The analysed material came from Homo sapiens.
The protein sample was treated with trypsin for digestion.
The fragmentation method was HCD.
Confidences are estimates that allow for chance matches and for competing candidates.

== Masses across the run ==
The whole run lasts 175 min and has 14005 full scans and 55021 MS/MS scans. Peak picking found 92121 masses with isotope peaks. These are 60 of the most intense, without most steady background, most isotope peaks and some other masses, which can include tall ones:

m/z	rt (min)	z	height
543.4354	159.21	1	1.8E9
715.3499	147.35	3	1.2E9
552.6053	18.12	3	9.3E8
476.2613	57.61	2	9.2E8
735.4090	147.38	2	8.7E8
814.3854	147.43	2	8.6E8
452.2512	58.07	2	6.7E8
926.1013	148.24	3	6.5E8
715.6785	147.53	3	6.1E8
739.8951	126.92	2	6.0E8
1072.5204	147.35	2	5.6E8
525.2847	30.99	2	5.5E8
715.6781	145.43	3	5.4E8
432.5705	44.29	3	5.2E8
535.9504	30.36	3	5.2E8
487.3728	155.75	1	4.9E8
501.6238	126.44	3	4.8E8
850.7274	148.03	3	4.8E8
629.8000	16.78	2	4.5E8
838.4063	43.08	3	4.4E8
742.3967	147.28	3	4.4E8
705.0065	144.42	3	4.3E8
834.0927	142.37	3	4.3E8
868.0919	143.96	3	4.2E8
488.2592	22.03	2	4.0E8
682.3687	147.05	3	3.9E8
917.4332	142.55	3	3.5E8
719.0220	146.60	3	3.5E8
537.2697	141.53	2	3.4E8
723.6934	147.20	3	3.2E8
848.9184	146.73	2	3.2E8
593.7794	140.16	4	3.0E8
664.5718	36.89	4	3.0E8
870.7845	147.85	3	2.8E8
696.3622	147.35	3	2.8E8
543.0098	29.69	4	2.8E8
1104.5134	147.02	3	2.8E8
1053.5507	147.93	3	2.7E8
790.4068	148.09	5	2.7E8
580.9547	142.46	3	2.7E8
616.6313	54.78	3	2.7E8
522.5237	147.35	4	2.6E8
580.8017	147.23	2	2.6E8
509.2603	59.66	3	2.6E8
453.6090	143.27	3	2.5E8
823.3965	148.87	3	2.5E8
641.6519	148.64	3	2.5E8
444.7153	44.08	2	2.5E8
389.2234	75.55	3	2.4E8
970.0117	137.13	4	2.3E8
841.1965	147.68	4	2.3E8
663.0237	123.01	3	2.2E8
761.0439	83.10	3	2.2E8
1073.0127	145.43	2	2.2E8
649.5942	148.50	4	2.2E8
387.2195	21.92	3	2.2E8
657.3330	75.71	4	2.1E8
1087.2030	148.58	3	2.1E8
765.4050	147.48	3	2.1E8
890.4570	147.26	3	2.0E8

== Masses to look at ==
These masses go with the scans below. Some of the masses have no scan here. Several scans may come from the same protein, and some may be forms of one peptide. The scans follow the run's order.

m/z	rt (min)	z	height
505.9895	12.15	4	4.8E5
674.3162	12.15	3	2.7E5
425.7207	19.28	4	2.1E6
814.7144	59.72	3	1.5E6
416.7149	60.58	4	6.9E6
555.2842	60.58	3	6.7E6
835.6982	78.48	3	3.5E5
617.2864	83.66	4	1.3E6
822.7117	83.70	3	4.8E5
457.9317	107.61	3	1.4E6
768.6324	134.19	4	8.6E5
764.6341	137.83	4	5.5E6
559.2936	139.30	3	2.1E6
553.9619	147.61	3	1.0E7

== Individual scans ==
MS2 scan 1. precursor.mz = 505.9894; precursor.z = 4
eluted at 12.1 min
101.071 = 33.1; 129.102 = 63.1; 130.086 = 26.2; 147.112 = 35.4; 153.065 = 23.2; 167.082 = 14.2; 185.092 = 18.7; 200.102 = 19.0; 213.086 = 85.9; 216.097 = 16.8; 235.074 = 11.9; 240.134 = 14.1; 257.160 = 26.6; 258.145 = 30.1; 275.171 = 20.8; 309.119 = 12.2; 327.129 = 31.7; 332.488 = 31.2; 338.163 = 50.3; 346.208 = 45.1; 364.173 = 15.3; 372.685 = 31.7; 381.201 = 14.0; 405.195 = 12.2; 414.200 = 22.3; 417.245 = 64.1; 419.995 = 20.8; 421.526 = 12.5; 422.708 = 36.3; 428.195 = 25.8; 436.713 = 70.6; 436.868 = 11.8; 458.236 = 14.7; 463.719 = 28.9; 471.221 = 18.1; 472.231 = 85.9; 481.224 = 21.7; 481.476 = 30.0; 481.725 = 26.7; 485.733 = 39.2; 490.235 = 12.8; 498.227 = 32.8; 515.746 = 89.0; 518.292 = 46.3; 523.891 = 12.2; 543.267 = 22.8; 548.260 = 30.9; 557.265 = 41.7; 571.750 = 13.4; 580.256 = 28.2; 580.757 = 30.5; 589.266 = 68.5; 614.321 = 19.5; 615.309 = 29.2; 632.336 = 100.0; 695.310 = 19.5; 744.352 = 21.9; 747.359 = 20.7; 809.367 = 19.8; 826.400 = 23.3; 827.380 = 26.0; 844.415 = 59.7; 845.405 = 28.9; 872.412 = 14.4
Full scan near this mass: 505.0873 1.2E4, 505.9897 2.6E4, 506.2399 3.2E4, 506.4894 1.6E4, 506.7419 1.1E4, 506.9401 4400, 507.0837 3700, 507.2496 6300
Shortlist:
#1 KERNTDQASM[Oxidation]PDNTAAQK 99%
Source protein: Myosin-9 (MYH9, P35579) (or a close relative)
Peak assignments: 147.112 (y1) | 275.171 (y2) | 346.208 (y3) | 417.245 (y4) | 518.292 (y5) | 632.336 (y6) | 747.359 (y7) | 844.415 (y8) | 422.708 (y8^2+) | 258.145 (b2) | 372.685 (b6^2+) | 872.412 (b7) | 436.713 (b7^2+) | 472.231 (b8^2+) | 515.746 (b9^2+) | 589.266 (b10^2+) | 695.310 (b12^2+) | 129.102 (y1-H2O) | 130.086 (y1-NH3) | 257.160 (y2-H2O) | 614.321 (y6-H2O) | 615.309 (y6-NH3) | 826.400 (y8-H2O) | 827.380 (y8-NH3) | 414.200 (y8-NH3^2+) | 240.134 (b2-H2O) | 364.173 (b6-NH3^2+) | 428.195 (b7-NH3^2+) | 463.719 (b8-NH3^2+) | 580.256 (b10-H2O^2+) | 580.757 (b10-NH3^2+) | 185.092 (int PD-CO) | 200.102 (int QA) | 213.086 (int PD) | 216.097 (int NT) | 235.074 (int SM[Oxidation]) | 327.129 (int PDN) | 101.071 (imm. Q)

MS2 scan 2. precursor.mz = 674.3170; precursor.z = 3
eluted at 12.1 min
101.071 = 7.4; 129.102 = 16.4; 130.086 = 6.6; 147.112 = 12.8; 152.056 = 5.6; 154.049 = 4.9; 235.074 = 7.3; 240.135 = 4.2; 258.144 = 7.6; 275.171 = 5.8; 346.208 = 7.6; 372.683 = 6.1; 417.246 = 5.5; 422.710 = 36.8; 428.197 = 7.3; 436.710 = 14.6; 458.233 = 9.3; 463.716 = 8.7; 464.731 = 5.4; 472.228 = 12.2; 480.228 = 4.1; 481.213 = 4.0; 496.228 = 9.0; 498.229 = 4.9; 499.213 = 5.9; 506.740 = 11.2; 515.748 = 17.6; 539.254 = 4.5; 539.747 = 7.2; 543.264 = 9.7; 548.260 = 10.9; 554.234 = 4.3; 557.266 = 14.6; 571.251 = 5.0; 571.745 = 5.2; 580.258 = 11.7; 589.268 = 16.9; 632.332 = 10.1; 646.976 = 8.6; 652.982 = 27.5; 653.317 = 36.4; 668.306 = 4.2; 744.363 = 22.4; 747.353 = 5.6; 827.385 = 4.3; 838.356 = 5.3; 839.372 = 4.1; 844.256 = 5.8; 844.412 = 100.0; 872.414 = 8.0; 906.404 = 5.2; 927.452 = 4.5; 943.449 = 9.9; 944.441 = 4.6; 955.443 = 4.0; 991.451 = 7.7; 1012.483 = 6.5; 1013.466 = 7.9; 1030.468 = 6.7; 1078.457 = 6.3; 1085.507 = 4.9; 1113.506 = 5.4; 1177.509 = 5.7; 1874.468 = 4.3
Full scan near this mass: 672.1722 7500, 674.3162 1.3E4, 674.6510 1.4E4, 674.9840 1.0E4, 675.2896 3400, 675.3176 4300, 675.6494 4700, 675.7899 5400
The same neutral mass as scan 1, at another charge and at about the same time. The peaks in common include that scan's y1, y2, y3, y4, y6, y7, y8 and y8^2+.
Shortlist:
#1 KERNTDQASM[Oxidation]PDNTAAQK 99%
Source protein: Myosin-9 (MYH9, P35579) (or a close relative)
Peak assignments: 147.112 (y1) | 275.171 (y2) | 346.208 (y3) | 417.246 (y4) | 632.332 (y6) | 747.353 (y7) | 844.412 (y8) | 422.710 (y8^2+) | 991.451 (y9) | 496.228 (y9^2+) | 539.747 (y10^2+) | 258.144 (b2) | 744.363 (b6) | 372.683 (b6^2+) | 872.414 (b7) | 436.710 (b7^2+) | 943.449 (b8) | 472.228 (b8^2+) | 515.748 (b9^2+) | 1177.509 (b10) | 589.268 (b10^2+) | 838.356 (b15^2+) | 129.102 (y1-H2O) | 130.086 (y1-NH3) | 827.385 (y8-NH3) | 927.452 (y9-CH4SO) | 240.135 (b2-H2O) | 428.197 (b7-NH3^2+) | 463.716 (b8-NH3^2+) | 1012.483 (b9-H2O) | 1013.466 (b9-NH3) | 506.740 (b9-H2O^2+) | 580.258 (b10-H2O^2+) | 652.982 (prec-CH4SO^3+) | 668.306 (prec-H2O^3+) | 235.074 (int SM[Oxidation]) | 499.213 (int PDNTA) | 101.071 (imm. Q) | 653.317 (prec-CH4SO^3+ isotope)

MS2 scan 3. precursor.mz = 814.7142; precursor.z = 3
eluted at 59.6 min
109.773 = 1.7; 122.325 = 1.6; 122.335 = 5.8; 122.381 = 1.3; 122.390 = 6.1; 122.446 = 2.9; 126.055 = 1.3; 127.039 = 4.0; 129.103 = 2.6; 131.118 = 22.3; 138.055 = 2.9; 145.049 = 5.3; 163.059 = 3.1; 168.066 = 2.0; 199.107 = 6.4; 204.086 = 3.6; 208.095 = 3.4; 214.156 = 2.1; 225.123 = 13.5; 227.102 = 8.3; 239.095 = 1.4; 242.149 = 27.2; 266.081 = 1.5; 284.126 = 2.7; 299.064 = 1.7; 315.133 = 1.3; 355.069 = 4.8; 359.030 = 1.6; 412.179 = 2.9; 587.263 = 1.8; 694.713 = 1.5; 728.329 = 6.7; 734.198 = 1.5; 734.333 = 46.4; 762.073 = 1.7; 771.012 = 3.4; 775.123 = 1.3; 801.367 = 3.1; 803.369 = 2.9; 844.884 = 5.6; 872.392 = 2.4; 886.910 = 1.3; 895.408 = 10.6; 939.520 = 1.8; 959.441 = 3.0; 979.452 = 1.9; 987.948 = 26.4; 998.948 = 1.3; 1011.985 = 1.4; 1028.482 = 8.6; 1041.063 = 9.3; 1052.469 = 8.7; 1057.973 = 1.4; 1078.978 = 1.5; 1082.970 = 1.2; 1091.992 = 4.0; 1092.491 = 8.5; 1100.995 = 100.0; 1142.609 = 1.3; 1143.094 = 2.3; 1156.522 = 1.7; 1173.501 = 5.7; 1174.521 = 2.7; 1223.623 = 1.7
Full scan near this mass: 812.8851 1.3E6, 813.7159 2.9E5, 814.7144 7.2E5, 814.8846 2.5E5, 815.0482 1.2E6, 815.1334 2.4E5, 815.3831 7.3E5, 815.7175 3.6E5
Shortlist:
#1 LQPEGQTSGSSRADGVSVRTYSC[Carbamidomethyl] 90%
Source protein: Liprin-alpha-3 (PPFIA3, O75145)
Peak assignments: 266.081 (y2) | 872.392 (y7) | 1028.482 (y9) | 801.367 (y15^2+) | 844.884 (y16^2+) | 895.408 (y17^2+) | 959.441 (y18^2+) | 987.948 (y19^2+) | 1052.469 (y20^2+) | 1100.995 (y21^2+) | 734.333 (y21^3+) | 242.149 (b2) | 1091.992 (y21-H2O^2+) | 1092.491 (y21-NH3^2+) | 1156.522 (y22-NH3^2+) | 225.123 (b2-NH3) | 214.156 (a2) | 199.107 (int PE-CO) | 227.102 (int PE) | 284.126 (int PEG) | 412.179 (int QPEG)

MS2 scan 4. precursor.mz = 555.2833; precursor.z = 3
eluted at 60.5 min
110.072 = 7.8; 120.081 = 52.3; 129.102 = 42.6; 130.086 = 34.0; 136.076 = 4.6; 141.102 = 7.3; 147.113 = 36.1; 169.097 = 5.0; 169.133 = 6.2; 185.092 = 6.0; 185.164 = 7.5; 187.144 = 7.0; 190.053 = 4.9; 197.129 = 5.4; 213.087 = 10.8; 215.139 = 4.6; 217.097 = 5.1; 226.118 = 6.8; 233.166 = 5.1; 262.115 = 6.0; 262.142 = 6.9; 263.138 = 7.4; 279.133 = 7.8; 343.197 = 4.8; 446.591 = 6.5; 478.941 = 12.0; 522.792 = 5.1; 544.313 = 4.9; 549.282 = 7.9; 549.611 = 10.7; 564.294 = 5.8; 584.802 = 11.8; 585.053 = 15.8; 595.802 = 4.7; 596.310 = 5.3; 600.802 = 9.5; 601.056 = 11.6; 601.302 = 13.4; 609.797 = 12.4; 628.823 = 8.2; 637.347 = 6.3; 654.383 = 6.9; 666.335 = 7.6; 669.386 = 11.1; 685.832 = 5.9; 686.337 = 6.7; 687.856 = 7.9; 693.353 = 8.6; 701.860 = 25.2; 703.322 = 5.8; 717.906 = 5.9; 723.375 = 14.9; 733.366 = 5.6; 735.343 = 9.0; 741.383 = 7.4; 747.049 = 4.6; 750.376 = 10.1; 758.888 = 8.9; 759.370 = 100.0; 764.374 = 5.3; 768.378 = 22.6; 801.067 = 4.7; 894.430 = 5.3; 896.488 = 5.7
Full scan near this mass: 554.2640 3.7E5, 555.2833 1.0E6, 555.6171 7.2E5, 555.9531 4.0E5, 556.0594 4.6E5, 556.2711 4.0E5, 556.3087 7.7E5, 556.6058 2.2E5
Shortlist:
#1 FNEGERVRTELADK 99%
Source protein: Myosin-9 (MYH9, P35579)
Peak assignments: 147.113 (y1) | 262.142 (y2) | 544.313 (y9^2+) | 637.347 (y11^2+) | 758.888 (y13^2+) | 262.115 (b2) | 609.797 (b10^2+) | 666.335 (b11^2+) | 701.860 (b12^2+) | 759.370 (b13^2+) | 129.102 (y1-H2O) | 130.086 (y1-NH3) | 628.823 (y11-NH3^2+) | 693.353 (b12-NH3^2+) | 750.376 (b13-H2O^2+) | 549.282 (prec-H2O^3+) | 549.611 (prec-NH3^3+) | 120.081 (imm. F)

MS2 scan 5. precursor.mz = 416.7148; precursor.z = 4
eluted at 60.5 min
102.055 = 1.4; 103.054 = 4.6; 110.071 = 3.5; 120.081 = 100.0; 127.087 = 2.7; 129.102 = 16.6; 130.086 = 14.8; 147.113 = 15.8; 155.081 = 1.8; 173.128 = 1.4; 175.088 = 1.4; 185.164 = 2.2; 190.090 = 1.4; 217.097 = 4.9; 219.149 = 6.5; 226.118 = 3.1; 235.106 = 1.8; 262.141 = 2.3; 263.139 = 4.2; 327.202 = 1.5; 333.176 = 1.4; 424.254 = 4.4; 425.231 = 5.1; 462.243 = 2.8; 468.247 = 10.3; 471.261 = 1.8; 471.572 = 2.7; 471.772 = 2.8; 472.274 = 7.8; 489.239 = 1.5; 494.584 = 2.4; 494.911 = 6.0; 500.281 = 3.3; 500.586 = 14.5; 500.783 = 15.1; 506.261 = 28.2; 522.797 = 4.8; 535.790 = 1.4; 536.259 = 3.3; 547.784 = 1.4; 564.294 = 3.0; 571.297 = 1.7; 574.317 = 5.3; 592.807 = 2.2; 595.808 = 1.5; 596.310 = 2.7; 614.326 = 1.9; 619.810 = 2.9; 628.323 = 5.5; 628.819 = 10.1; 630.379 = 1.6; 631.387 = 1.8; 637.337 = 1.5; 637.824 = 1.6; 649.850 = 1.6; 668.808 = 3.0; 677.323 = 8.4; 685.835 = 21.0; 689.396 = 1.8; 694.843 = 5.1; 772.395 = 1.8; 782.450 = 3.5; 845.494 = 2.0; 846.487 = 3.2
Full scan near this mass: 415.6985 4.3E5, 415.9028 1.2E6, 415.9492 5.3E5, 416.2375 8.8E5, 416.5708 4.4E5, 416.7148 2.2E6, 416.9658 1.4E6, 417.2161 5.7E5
The same neutral mass as scan 4, in a different charge state and at about the same time. Shared peaks include scan 4's y1, y2 and y11^2+.
Shortlist:
#1 FNEGERVRTELADK 90%
Source protein: Myosin-9 (MYH9, P35579)
Peak assignments: 147.113 (y1) | 262.141 (y2) | 333.176 (y3) | 637.337 (y11^2+) | 425.231 (y11^3+) | 506.261 (y13^3+) | 468.247 (b12^3+) | 129.102 (y1-H2O) | 130.086 (y1-NH3) | 500.281 (int RTEL) | 102.055 (imm. E) | 120.081 (imm. F)

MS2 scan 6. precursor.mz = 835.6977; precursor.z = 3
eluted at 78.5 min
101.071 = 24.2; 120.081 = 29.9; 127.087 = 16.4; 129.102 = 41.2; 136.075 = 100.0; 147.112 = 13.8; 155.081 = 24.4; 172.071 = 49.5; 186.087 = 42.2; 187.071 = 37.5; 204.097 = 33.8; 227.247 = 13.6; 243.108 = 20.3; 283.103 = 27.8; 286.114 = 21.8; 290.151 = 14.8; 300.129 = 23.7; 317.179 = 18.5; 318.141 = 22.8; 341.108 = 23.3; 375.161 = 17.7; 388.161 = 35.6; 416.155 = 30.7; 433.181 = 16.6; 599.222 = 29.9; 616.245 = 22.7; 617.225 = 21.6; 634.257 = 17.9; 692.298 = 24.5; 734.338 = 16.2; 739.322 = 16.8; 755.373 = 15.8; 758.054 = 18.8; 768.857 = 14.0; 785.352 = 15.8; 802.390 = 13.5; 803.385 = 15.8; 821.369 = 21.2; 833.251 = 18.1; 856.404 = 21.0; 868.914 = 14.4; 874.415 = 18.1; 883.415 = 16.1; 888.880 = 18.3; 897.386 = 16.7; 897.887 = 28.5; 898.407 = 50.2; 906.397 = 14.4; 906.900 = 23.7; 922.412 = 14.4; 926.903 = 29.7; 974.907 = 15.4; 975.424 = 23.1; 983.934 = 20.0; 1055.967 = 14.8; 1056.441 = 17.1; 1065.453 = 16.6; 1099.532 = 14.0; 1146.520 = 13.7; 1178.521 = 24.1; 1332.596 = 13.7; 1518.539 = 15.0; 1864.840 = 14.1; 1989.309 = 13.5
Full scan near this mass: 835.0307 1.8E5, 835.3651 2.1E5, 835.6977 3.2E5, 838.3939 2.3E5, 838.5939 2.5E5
Shortlist: unknown

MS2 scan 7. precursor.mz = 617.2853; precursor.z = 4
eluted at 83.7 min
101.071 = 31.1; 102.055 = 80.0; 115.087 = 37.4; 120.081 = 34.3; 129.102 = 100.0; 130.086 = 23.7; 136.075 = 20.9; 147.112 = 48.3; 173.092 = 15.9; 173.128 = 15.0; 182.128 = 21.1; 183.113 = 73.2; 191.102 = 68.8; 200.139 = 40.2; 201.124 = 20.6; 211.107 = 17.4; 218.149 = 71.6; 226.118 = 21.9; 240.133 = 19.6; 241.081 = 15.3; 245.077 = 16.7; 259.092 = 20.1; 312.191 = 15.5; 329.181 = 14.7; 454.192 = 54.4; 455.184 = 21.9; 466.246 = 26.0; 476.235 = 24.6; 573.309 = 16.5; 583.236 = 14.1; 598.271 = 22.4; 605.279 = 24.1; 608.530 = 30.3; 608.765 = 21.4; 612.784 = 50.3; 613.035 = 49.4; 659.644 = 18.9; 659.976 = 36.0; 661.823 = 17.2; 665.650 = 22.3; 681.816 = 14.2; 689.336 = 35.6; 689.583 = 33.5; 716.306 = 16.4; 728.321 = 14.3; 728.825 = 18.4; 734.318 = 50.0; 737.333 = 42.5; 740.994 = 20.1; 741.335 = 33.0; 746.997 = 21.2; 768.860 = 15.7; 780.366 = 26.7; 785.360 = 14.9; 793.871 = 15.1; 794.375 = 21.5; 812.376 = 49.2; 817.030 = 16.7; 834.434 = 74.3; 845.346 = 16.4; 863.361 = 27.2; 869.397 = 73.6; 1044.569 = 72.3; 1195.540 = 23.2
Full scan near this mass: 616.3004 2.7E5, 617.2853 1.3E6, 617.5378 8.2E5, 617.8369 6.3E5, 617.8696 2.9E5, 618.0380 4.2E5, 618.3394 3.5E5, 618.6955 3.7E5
Shortlist:
#1 QVEDEKNSFREQLEEEEEAK 99%
Source protein: Myosin-9 (MYH9, P35579)
Peak assignments: 147.112 (y1) | 218.149 (y2) | 476.235 (y4) | 605.279 (y5) | 734.318 (y6) | 863.361 (y7) | 768.860 (y12^2+) | 812.376 (y13^2+) | 869.397 (y14^2+) | 665.650 (y16^3+) | 746.997 (y18^3+) | 681.816 (b11^2+) | 129.102 (y1-H2O) | 130.086 (y1-NH3) | 201.124 (y2-NH3) | 716.306 (y6-H2O) | 845.346 (y7-H2O) | 608.765 (y10-NH3^2+) | 211.107 (b2-NH3) | 454.192 (b4-H2O) | 583.236 (b5-H2O) | 737.333 (b12-NH3^2+) | 793.871 (b13-NH3^2+) | 101.071 (a1) | 200.139 (a2) | 329.181 (a3) | 612.784 (prec-H2O^4+) | 613.035 (prec-NH3^4+) | 241.081 (int EE-H2O) | 245.077 (int ED) | 259.092 (int EE) | 102.055 (imm. E) | 120.081 (imm. F) | 794.375 (b13-NH3^2+ isotope)

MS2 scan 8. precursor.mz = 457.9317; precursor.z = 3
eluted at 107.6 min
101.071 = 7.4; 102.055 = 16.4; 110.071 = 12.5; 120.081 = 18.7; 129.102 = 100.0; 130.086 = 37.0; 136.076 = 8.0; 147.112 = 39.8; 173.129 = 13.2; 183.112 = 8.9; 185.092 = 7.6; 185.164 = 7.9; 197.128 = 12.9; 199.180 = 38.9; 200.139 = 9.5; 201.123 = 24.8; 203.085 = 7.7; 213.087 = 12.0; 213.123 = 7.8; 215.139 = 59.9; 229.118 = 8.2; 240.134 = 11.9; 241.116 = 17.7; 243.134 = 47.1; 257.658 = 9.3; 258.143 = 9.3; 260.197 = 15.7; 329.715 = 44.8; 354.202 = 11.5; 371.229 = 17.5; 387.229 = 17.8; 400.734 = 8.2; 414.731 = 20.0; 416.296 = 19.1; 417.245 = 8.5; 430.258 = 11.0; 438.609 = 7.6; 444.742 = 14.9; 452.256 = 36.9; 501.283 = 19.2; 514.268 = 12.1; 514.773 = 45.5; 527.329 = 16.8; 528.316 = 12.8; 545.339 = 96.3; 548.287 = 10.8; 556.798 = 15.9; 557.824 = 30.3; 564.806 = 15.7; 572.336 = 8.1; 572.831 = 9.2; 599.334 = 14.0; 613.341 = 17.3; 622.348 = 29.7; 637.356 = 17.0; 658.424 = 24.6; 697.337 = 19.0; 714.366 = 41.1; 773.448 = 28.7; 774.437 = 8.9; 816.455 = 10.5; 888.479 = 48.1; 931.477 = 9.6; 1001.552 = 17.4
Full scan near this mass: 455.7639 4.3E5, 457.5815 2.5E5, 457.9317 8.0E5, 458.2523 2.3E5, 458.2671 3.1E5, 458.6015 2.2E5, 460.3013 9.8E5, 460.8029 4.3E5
Shortlist:
#1 KELIDDIERLK 99%
Source protein: Cytohesin-3 (CYTH3, O43739)
Peak assignments: 147.112 (y1) | 260.197 (y2) | 416.296 (y3) | 545.339 (y4) | 658.424 (y5) | 329.715 (y5^2+) | 773.448 (y6) | 387.229 (y6^2+) | 888.479 (y7) | 444.742 (y7^2+) | 1001.552 (y8) | 501.283 (y8^2+) | 557.824 (y9^2+) | 622.348 (y10^2+) | 258.143 (b2) | 371.229 (b3) | 599.334 (b5) | 714.366 (b6) | 556.798 (b9^2+) | 613.341 (b10^2+) | 129.102 (y1-H2O) | 130.086 (y1-NH3) | 200.139 (y3-NH3^2+) | 527.329 (y4-H2O) | 528.316 (y4-NH3) | 240.134 (b2-H2O) | 241.116 (b2-NH3) | 354.202 (b3-NH3) | 697.337 (b6-NH3) | 548.287 (b9-NH3^2+) | 452.256 (prec-NH3^3+) | 201.123 (int ID-CO) | 215.139 (int EL-CO) | 229.118 (int ID) | 243.134 (int EL) | 102.055 (imm. E)

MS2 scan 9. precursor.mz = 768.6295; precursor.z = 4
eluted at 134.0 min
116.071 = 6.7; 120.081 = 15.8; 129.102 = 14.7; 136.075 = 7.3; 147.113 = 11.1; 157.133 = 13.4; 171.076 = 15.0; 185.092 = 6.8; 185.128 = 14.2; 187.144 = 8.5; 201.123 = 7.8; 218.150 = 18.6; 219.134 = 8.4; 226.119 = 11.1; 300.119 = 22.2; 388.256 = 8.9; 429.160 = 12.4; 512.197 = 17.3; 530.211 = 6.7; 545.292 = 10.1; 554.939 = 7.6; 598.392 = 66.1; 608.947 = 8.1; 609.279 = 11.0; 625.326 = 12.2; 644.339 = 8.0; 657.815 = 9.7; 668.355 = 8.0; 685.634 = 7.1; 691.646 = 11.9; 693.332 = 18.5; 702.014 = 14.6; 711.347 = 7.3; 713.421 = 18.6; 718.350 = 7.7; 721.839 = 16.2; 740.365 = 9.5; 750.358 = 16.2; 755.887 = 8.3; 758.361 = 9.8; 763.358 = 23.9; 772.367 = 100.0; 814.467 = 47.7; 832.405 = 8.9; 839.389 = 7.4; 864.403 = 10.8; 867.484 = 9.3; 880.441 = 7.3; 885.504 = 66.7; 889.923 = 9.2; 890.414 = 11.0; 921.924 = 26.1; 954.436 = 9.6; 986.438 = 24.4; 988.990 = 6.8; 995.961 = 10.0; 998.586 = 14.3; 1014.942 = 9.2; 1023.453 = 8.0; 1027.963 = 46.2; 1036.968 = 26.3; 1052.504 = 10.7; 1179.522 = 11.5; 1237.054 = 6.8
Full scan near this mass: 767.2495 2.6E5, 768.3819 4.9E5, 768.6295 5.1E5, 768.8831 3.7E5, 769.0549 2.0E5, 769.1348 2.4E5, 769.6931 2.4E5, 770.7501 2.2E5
Shortlist:
#1 GRMGPP[Oxidation]GRDSSSLAGTPSDETLATDPLGLAK isolated at M+1 75%
#2 GRM[Oxidation]GPPGRDSSSLAGTPSDETLATDPLGLAK isolated at M+1 15%
#3 GRMGP[Oxidation]PGRDSSSLAGTPSDETLATDPLGLAK isolated at M+1 5%
The doubt is over which residue is modified.
Source protein: Liprin-alpha-3 (PPFIA3, O75145)
Peak assignments (top candidate): 147.113 (y1) | 218.150 (y2) | 388.256 (y4) | 598.392 (y6) | 713.421 (y7) | 814.467 (y8) | 885.504 (y9) | 998.586 (y10) | 657.815 (b13^2+) | 693.332 (b14^2+) | 721.839 (b15^2+) | 772.367 (b16^2+) | 864.403 (b18^2+) | 921.924 (b19^2+) | 986.438 (b20^2+) | 1036.968 (b21^2+) | 691.646 (b21^3+) | 1237.054 (b25^2+) | 129.102 (y1-H2O) | 201.123 (y2-NH3) | 755.887 (y15-NH3^2+) | 763.358 (b16-H2O^2+) | 1027.963 (b21-H2O^2+) | 157.133 (int LA-CO) | 171.076 (int P[Oxidation]G) | 185.092 (int PS) | 185.128 (int LA) | 300.119 (int PSD) | 429.160 (int PSDE) | 530.211 (int PSDET)

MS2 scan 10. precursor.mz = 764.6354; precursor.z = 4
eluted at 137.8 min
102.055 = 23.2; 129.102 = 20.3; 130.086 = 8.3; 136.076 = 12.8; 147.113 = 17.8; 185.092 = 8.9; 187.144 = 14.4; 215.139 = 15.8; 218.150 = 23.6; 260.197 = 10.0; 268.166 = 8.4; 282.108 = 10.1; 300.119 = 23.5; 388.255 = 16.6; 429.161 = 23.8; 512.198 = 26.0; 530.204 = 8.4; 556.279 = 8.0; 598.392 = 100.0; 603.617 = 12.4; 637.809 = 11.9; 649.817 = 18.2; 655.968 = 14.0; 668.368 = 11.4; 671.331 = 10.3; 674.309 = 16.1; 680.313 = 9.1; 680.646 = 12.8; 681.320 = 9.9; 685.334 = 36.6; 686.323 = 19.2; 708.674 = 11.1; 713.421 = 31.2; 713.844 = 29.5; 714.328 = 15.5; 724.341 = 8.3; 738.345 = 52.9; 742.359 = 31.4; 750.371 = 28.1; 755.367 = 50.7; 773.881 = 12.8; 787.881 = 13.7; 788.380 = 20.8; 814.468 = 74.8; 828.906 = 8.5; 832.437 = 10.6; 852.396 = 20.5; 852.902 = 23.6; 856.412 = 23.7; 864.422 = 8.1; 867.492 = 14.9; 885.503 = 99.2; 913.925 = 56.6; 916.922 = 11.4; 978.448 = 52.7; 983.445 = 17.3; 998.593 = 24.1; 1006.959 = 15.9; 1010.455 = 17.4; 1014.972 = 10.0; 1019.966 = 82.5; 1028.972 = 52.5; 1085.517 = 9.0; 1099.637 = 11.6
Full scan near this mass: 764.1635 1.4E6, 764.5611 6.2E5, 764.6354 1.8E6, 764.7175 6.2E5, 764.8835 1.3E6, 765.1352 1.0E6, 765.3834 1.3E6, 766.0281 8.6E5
Shortlist:
#1 GRMGPPGRDSSSLAGTPSDETLATDPLGLAK isolated at M+1 90%
Source protein: Liprin-alpha-3 (PPFIA3, O75145)
Peak assignments: 147.113 (y1) | 218.150 (y2) | 388.255 (y4) | 598.392 (y6) | 713.421 (y7) | 814.468 (y8) | 885.503 (y9) | 998.593 (y10) | 1099.637 (y11) | 649.817 (b13^2+) | 685.334 (b14^2+) | 713.844 (b15^2+) | 856.412 (b18^2+) | 913.925 (b19^2+) | 978.448 (b20^2+) | 1028.972 (b21^2+) | 686.323 (b21^3+) | 1085.517 (b22^2+) | 129.102 (y1-H2O) | 130.086 (y1-NH3) | 867.492 (y9-H2O) | 755.367 (b16-H2O^2+) | 1019.966 (b21-H2O^2+) | 185.092 (int PS) | 187.144 (int TL-CO) | 215.139 (int TL) | 268.166 (int PLG) | 282.108 (int PSD-H2O) | 300.119 (int PSD) | 429.161 (int PSDE) | 102.055 (imm. E)

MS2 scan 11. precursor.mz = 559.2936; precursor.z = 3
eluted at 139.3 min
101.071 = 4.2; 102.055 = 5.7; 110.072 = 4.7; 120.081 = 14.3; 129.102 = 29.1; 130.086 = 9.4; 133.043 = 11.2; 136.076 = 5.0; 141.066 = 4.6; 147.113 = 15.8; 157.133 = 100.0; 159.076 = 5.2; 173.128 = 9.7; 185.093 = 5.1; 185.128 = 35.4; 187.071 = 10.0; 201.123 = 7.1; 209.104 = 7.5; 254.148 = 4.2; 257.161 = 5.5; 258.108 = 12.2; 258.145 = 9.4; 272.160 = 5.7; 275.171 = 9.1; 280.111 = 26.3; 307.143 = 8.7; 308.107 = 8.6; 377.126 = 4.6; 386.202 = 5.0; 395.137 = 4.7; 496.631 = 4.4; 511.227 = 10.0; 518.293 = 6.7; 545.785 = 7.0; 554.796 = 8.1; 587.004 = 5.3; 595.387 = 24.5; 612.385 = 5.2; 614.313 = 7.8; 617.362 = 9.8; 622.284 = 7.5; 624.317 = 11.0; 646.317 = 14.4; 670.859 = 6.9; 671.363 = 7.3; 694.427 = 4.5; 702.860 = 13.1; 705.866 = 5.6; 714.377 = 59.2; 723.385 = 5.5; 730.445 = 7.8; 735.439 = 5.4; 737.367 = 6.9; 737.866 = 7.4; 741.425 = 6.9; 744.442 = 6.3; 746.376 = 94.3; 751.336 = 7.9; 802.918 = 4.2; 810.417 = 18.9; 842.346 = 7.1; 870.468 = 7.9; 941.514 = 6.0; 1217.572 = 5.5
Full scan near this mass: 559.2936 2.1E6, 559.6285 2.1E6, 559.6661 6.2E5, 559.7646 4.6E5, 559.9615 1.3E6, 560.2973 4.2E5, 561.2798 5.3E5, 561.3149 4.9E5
Shortlist:
#1 ALSLARALEEAM[Oxidation]EQK 99%
Source protein: Myosin-9 (MYH9, P35579)
Peak assignments: 147.113 (y1) | 275.171 (y2) | 622.284 (y5) | 646.317 (y11^2+) | 702.860 (y12^2+) | 746.376 (y13^2+) | 802.918 (y14^2+) | 185.128 (b2) | 272.160 (b3) | 612.385 (b6) | 129.102 (y1-H2O) | 130.086 (y1-NH3) | 257.161 (y2-H2O) | 258.145 (y2-NH3) | 386.202 (y3-H2O) | 670.859 (y12-CH4SO^2+) | 714.377 (y13-CH4SO^2+) | 737.367 (y13-H2O^2+) | 737.866 (y13-NH3^2+) | 254.148 (b3-H2O) | 157.133 (a2) | 173.128 (int LS-CO) | 201.123 (int LS) | 258.108 (int EQ) | 101.071 (imm. Q) | 102.055 (imm. E) | 671.363 (y12-CH4SO^2+ isotope)
Probable co-eluting peptide: C[Carbamidomethyl]FSVLGFC[Carbamidomethyl]K, 2+, precursor 559.26. Ions: 307.143 (y2) | 308.107 (b2) | 395.137 (b3) | 624.317 (y5) | 723.385 (y6) | 810.417 (y7)

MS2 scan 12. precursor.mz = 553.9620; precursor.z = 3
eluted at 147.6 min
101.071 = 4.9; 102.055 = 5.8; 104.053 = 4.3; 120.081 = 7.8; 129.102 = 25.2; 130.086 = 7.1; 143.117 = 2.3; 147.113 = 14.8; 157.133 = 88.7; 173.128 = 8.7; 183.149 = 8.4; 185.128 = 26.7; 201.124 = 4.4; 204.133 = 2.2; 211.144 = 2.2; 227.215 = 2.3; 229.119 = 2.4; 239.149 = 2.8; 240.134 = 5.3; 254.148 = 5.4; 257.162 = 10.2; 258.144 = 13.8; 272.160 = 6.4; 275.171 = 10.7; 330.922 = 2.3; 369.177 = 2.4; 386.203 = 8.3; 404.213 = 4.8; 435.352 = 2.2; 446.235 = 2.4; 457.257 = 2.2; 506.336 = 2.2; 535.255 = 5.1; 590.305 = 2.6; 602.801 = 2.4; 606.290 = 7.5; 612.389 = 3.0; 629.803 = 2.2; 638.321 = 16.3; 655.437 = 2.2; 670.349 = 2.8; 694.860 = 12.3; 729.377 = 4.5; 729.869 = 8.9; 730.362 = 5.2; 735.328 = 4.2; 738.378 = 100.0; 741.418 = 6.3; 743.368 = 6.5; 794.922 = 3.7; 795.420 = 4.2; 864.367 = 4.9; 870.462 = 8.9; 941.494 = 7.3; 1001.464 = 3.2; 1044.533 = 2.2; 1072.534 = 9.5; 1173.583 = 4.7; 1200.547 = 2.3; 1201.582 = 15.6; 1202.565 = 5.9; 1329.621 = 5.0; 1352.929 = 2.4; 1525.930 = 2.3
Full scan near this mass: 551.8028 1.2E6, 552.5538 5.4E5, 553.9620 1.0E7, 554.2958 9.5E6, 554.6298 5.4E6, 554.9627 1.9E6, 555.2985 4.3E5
Against scan 11, this peptide measures about 15.99 Da lighter. The peaks in common include scan 11's b2, b3, y1 and y2. Shifted by that mass, divided by the ion's charge: that scan's y5 to 606.290, y11^2+ to 638.321, y12^2+ to 694.860, y13^2+ to 738.378, y14^2+ to 794.922.
Shortlist:
#1 ALSLARALEEAMEQK 99%
Source protein: Myosin-9 (MYH9, P35579)
Peak assignments: 147.113 (y1) | 275.171 (y2) | 404.213 (y3) | 535.255 (y4) | 606.290 (y5) | 735.328 (y6) | 864.367 (y7) | 602.801 (y10^2+) | 638.321 (y11^2+) | 694.860 (y12^2+) | 738.378 (y13^2+) | 794.922 (y14^2+) | 185.128 (b2) | 272.160 (b3) | 129.102 (y1-H2O) | 130.086 (y1-NH3) | 257.162 (y2-H2O) | 258.144 (y2-NH3) | 386.203 (y3-H2O) | 629.803 (y11-NH3^2+) | 729.377 (y13-H2O^2+) | 729.869 (y13-NH3^2+) | 254.148 (b3-H2O) | 157.133 (a2) | 173.128 (int LS-CO) | 201.124 (int LS) | 101.071 (imm. Q) | 102.055 (imm. E) | 104.053 (imm. M) | 795.420 (y14^2+ isotope)

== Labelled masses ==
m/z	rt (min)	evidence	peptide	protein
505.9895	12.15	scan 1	KERNTDQASM[Oxidation]PDNTAAQK	MYH9 (or a close relative)
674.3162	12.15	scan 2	KERNTDQASM[Oxidation]PDNTAAQK	MYH9 (or a close relative)
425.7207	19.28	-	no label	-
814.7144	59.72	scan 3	LQPEGQTSGSSRADGVSVRTYSC[Carbamidomethyl]	PPFIA3
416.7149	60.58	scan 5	FNEGERVRTELADK	MYH9
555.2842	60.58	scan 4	FNEGERVRTELADK	MYH9
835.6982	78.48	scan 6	no label	-
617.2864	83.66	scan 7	QVEDEKNSFREQLEEEEEAK	MYH9
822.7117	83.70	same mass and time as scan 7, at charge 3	QVEDEKNSFREQLEEEEEAK	MYH9
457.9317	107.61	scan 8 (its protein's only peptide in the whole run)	KELIDDIERLK	CYTH3 (rests on one peptide)
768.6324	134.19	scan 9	GRMGPP[Oxidation]GRDSSSLAGTPSDETLATDPLGLAK isolated at M+1 (site uncertain)	PPFIA3
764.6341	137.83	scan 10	GRMGPPGRDSSSLAGTPSDETLATDPLGLAK isolated at M+1	PPFIA3
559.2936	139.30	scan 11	ALSLARALEEAM[Oxidation]EQK	MYH9
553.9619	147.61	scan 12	ALSLARALEEAMEQK	MYH9

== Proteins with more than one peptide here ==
- Scans 1, 2, 4, 5, 7, 11 and 12: 4 peptides of Myosin-9 (MYH9, P35579). These scans cover residues 356-373, 1261-1274, 1333-1352 and 1478-1492 of its 1960 residues. 1 of the peptides could also come from a close relative.
- Scans 3, 9 and 10: 2 peptides of Liprin-alpha-3 (PPFIA3, O75145). These scans cover residues 777-807 and 1172-1194 of its 1194 residues.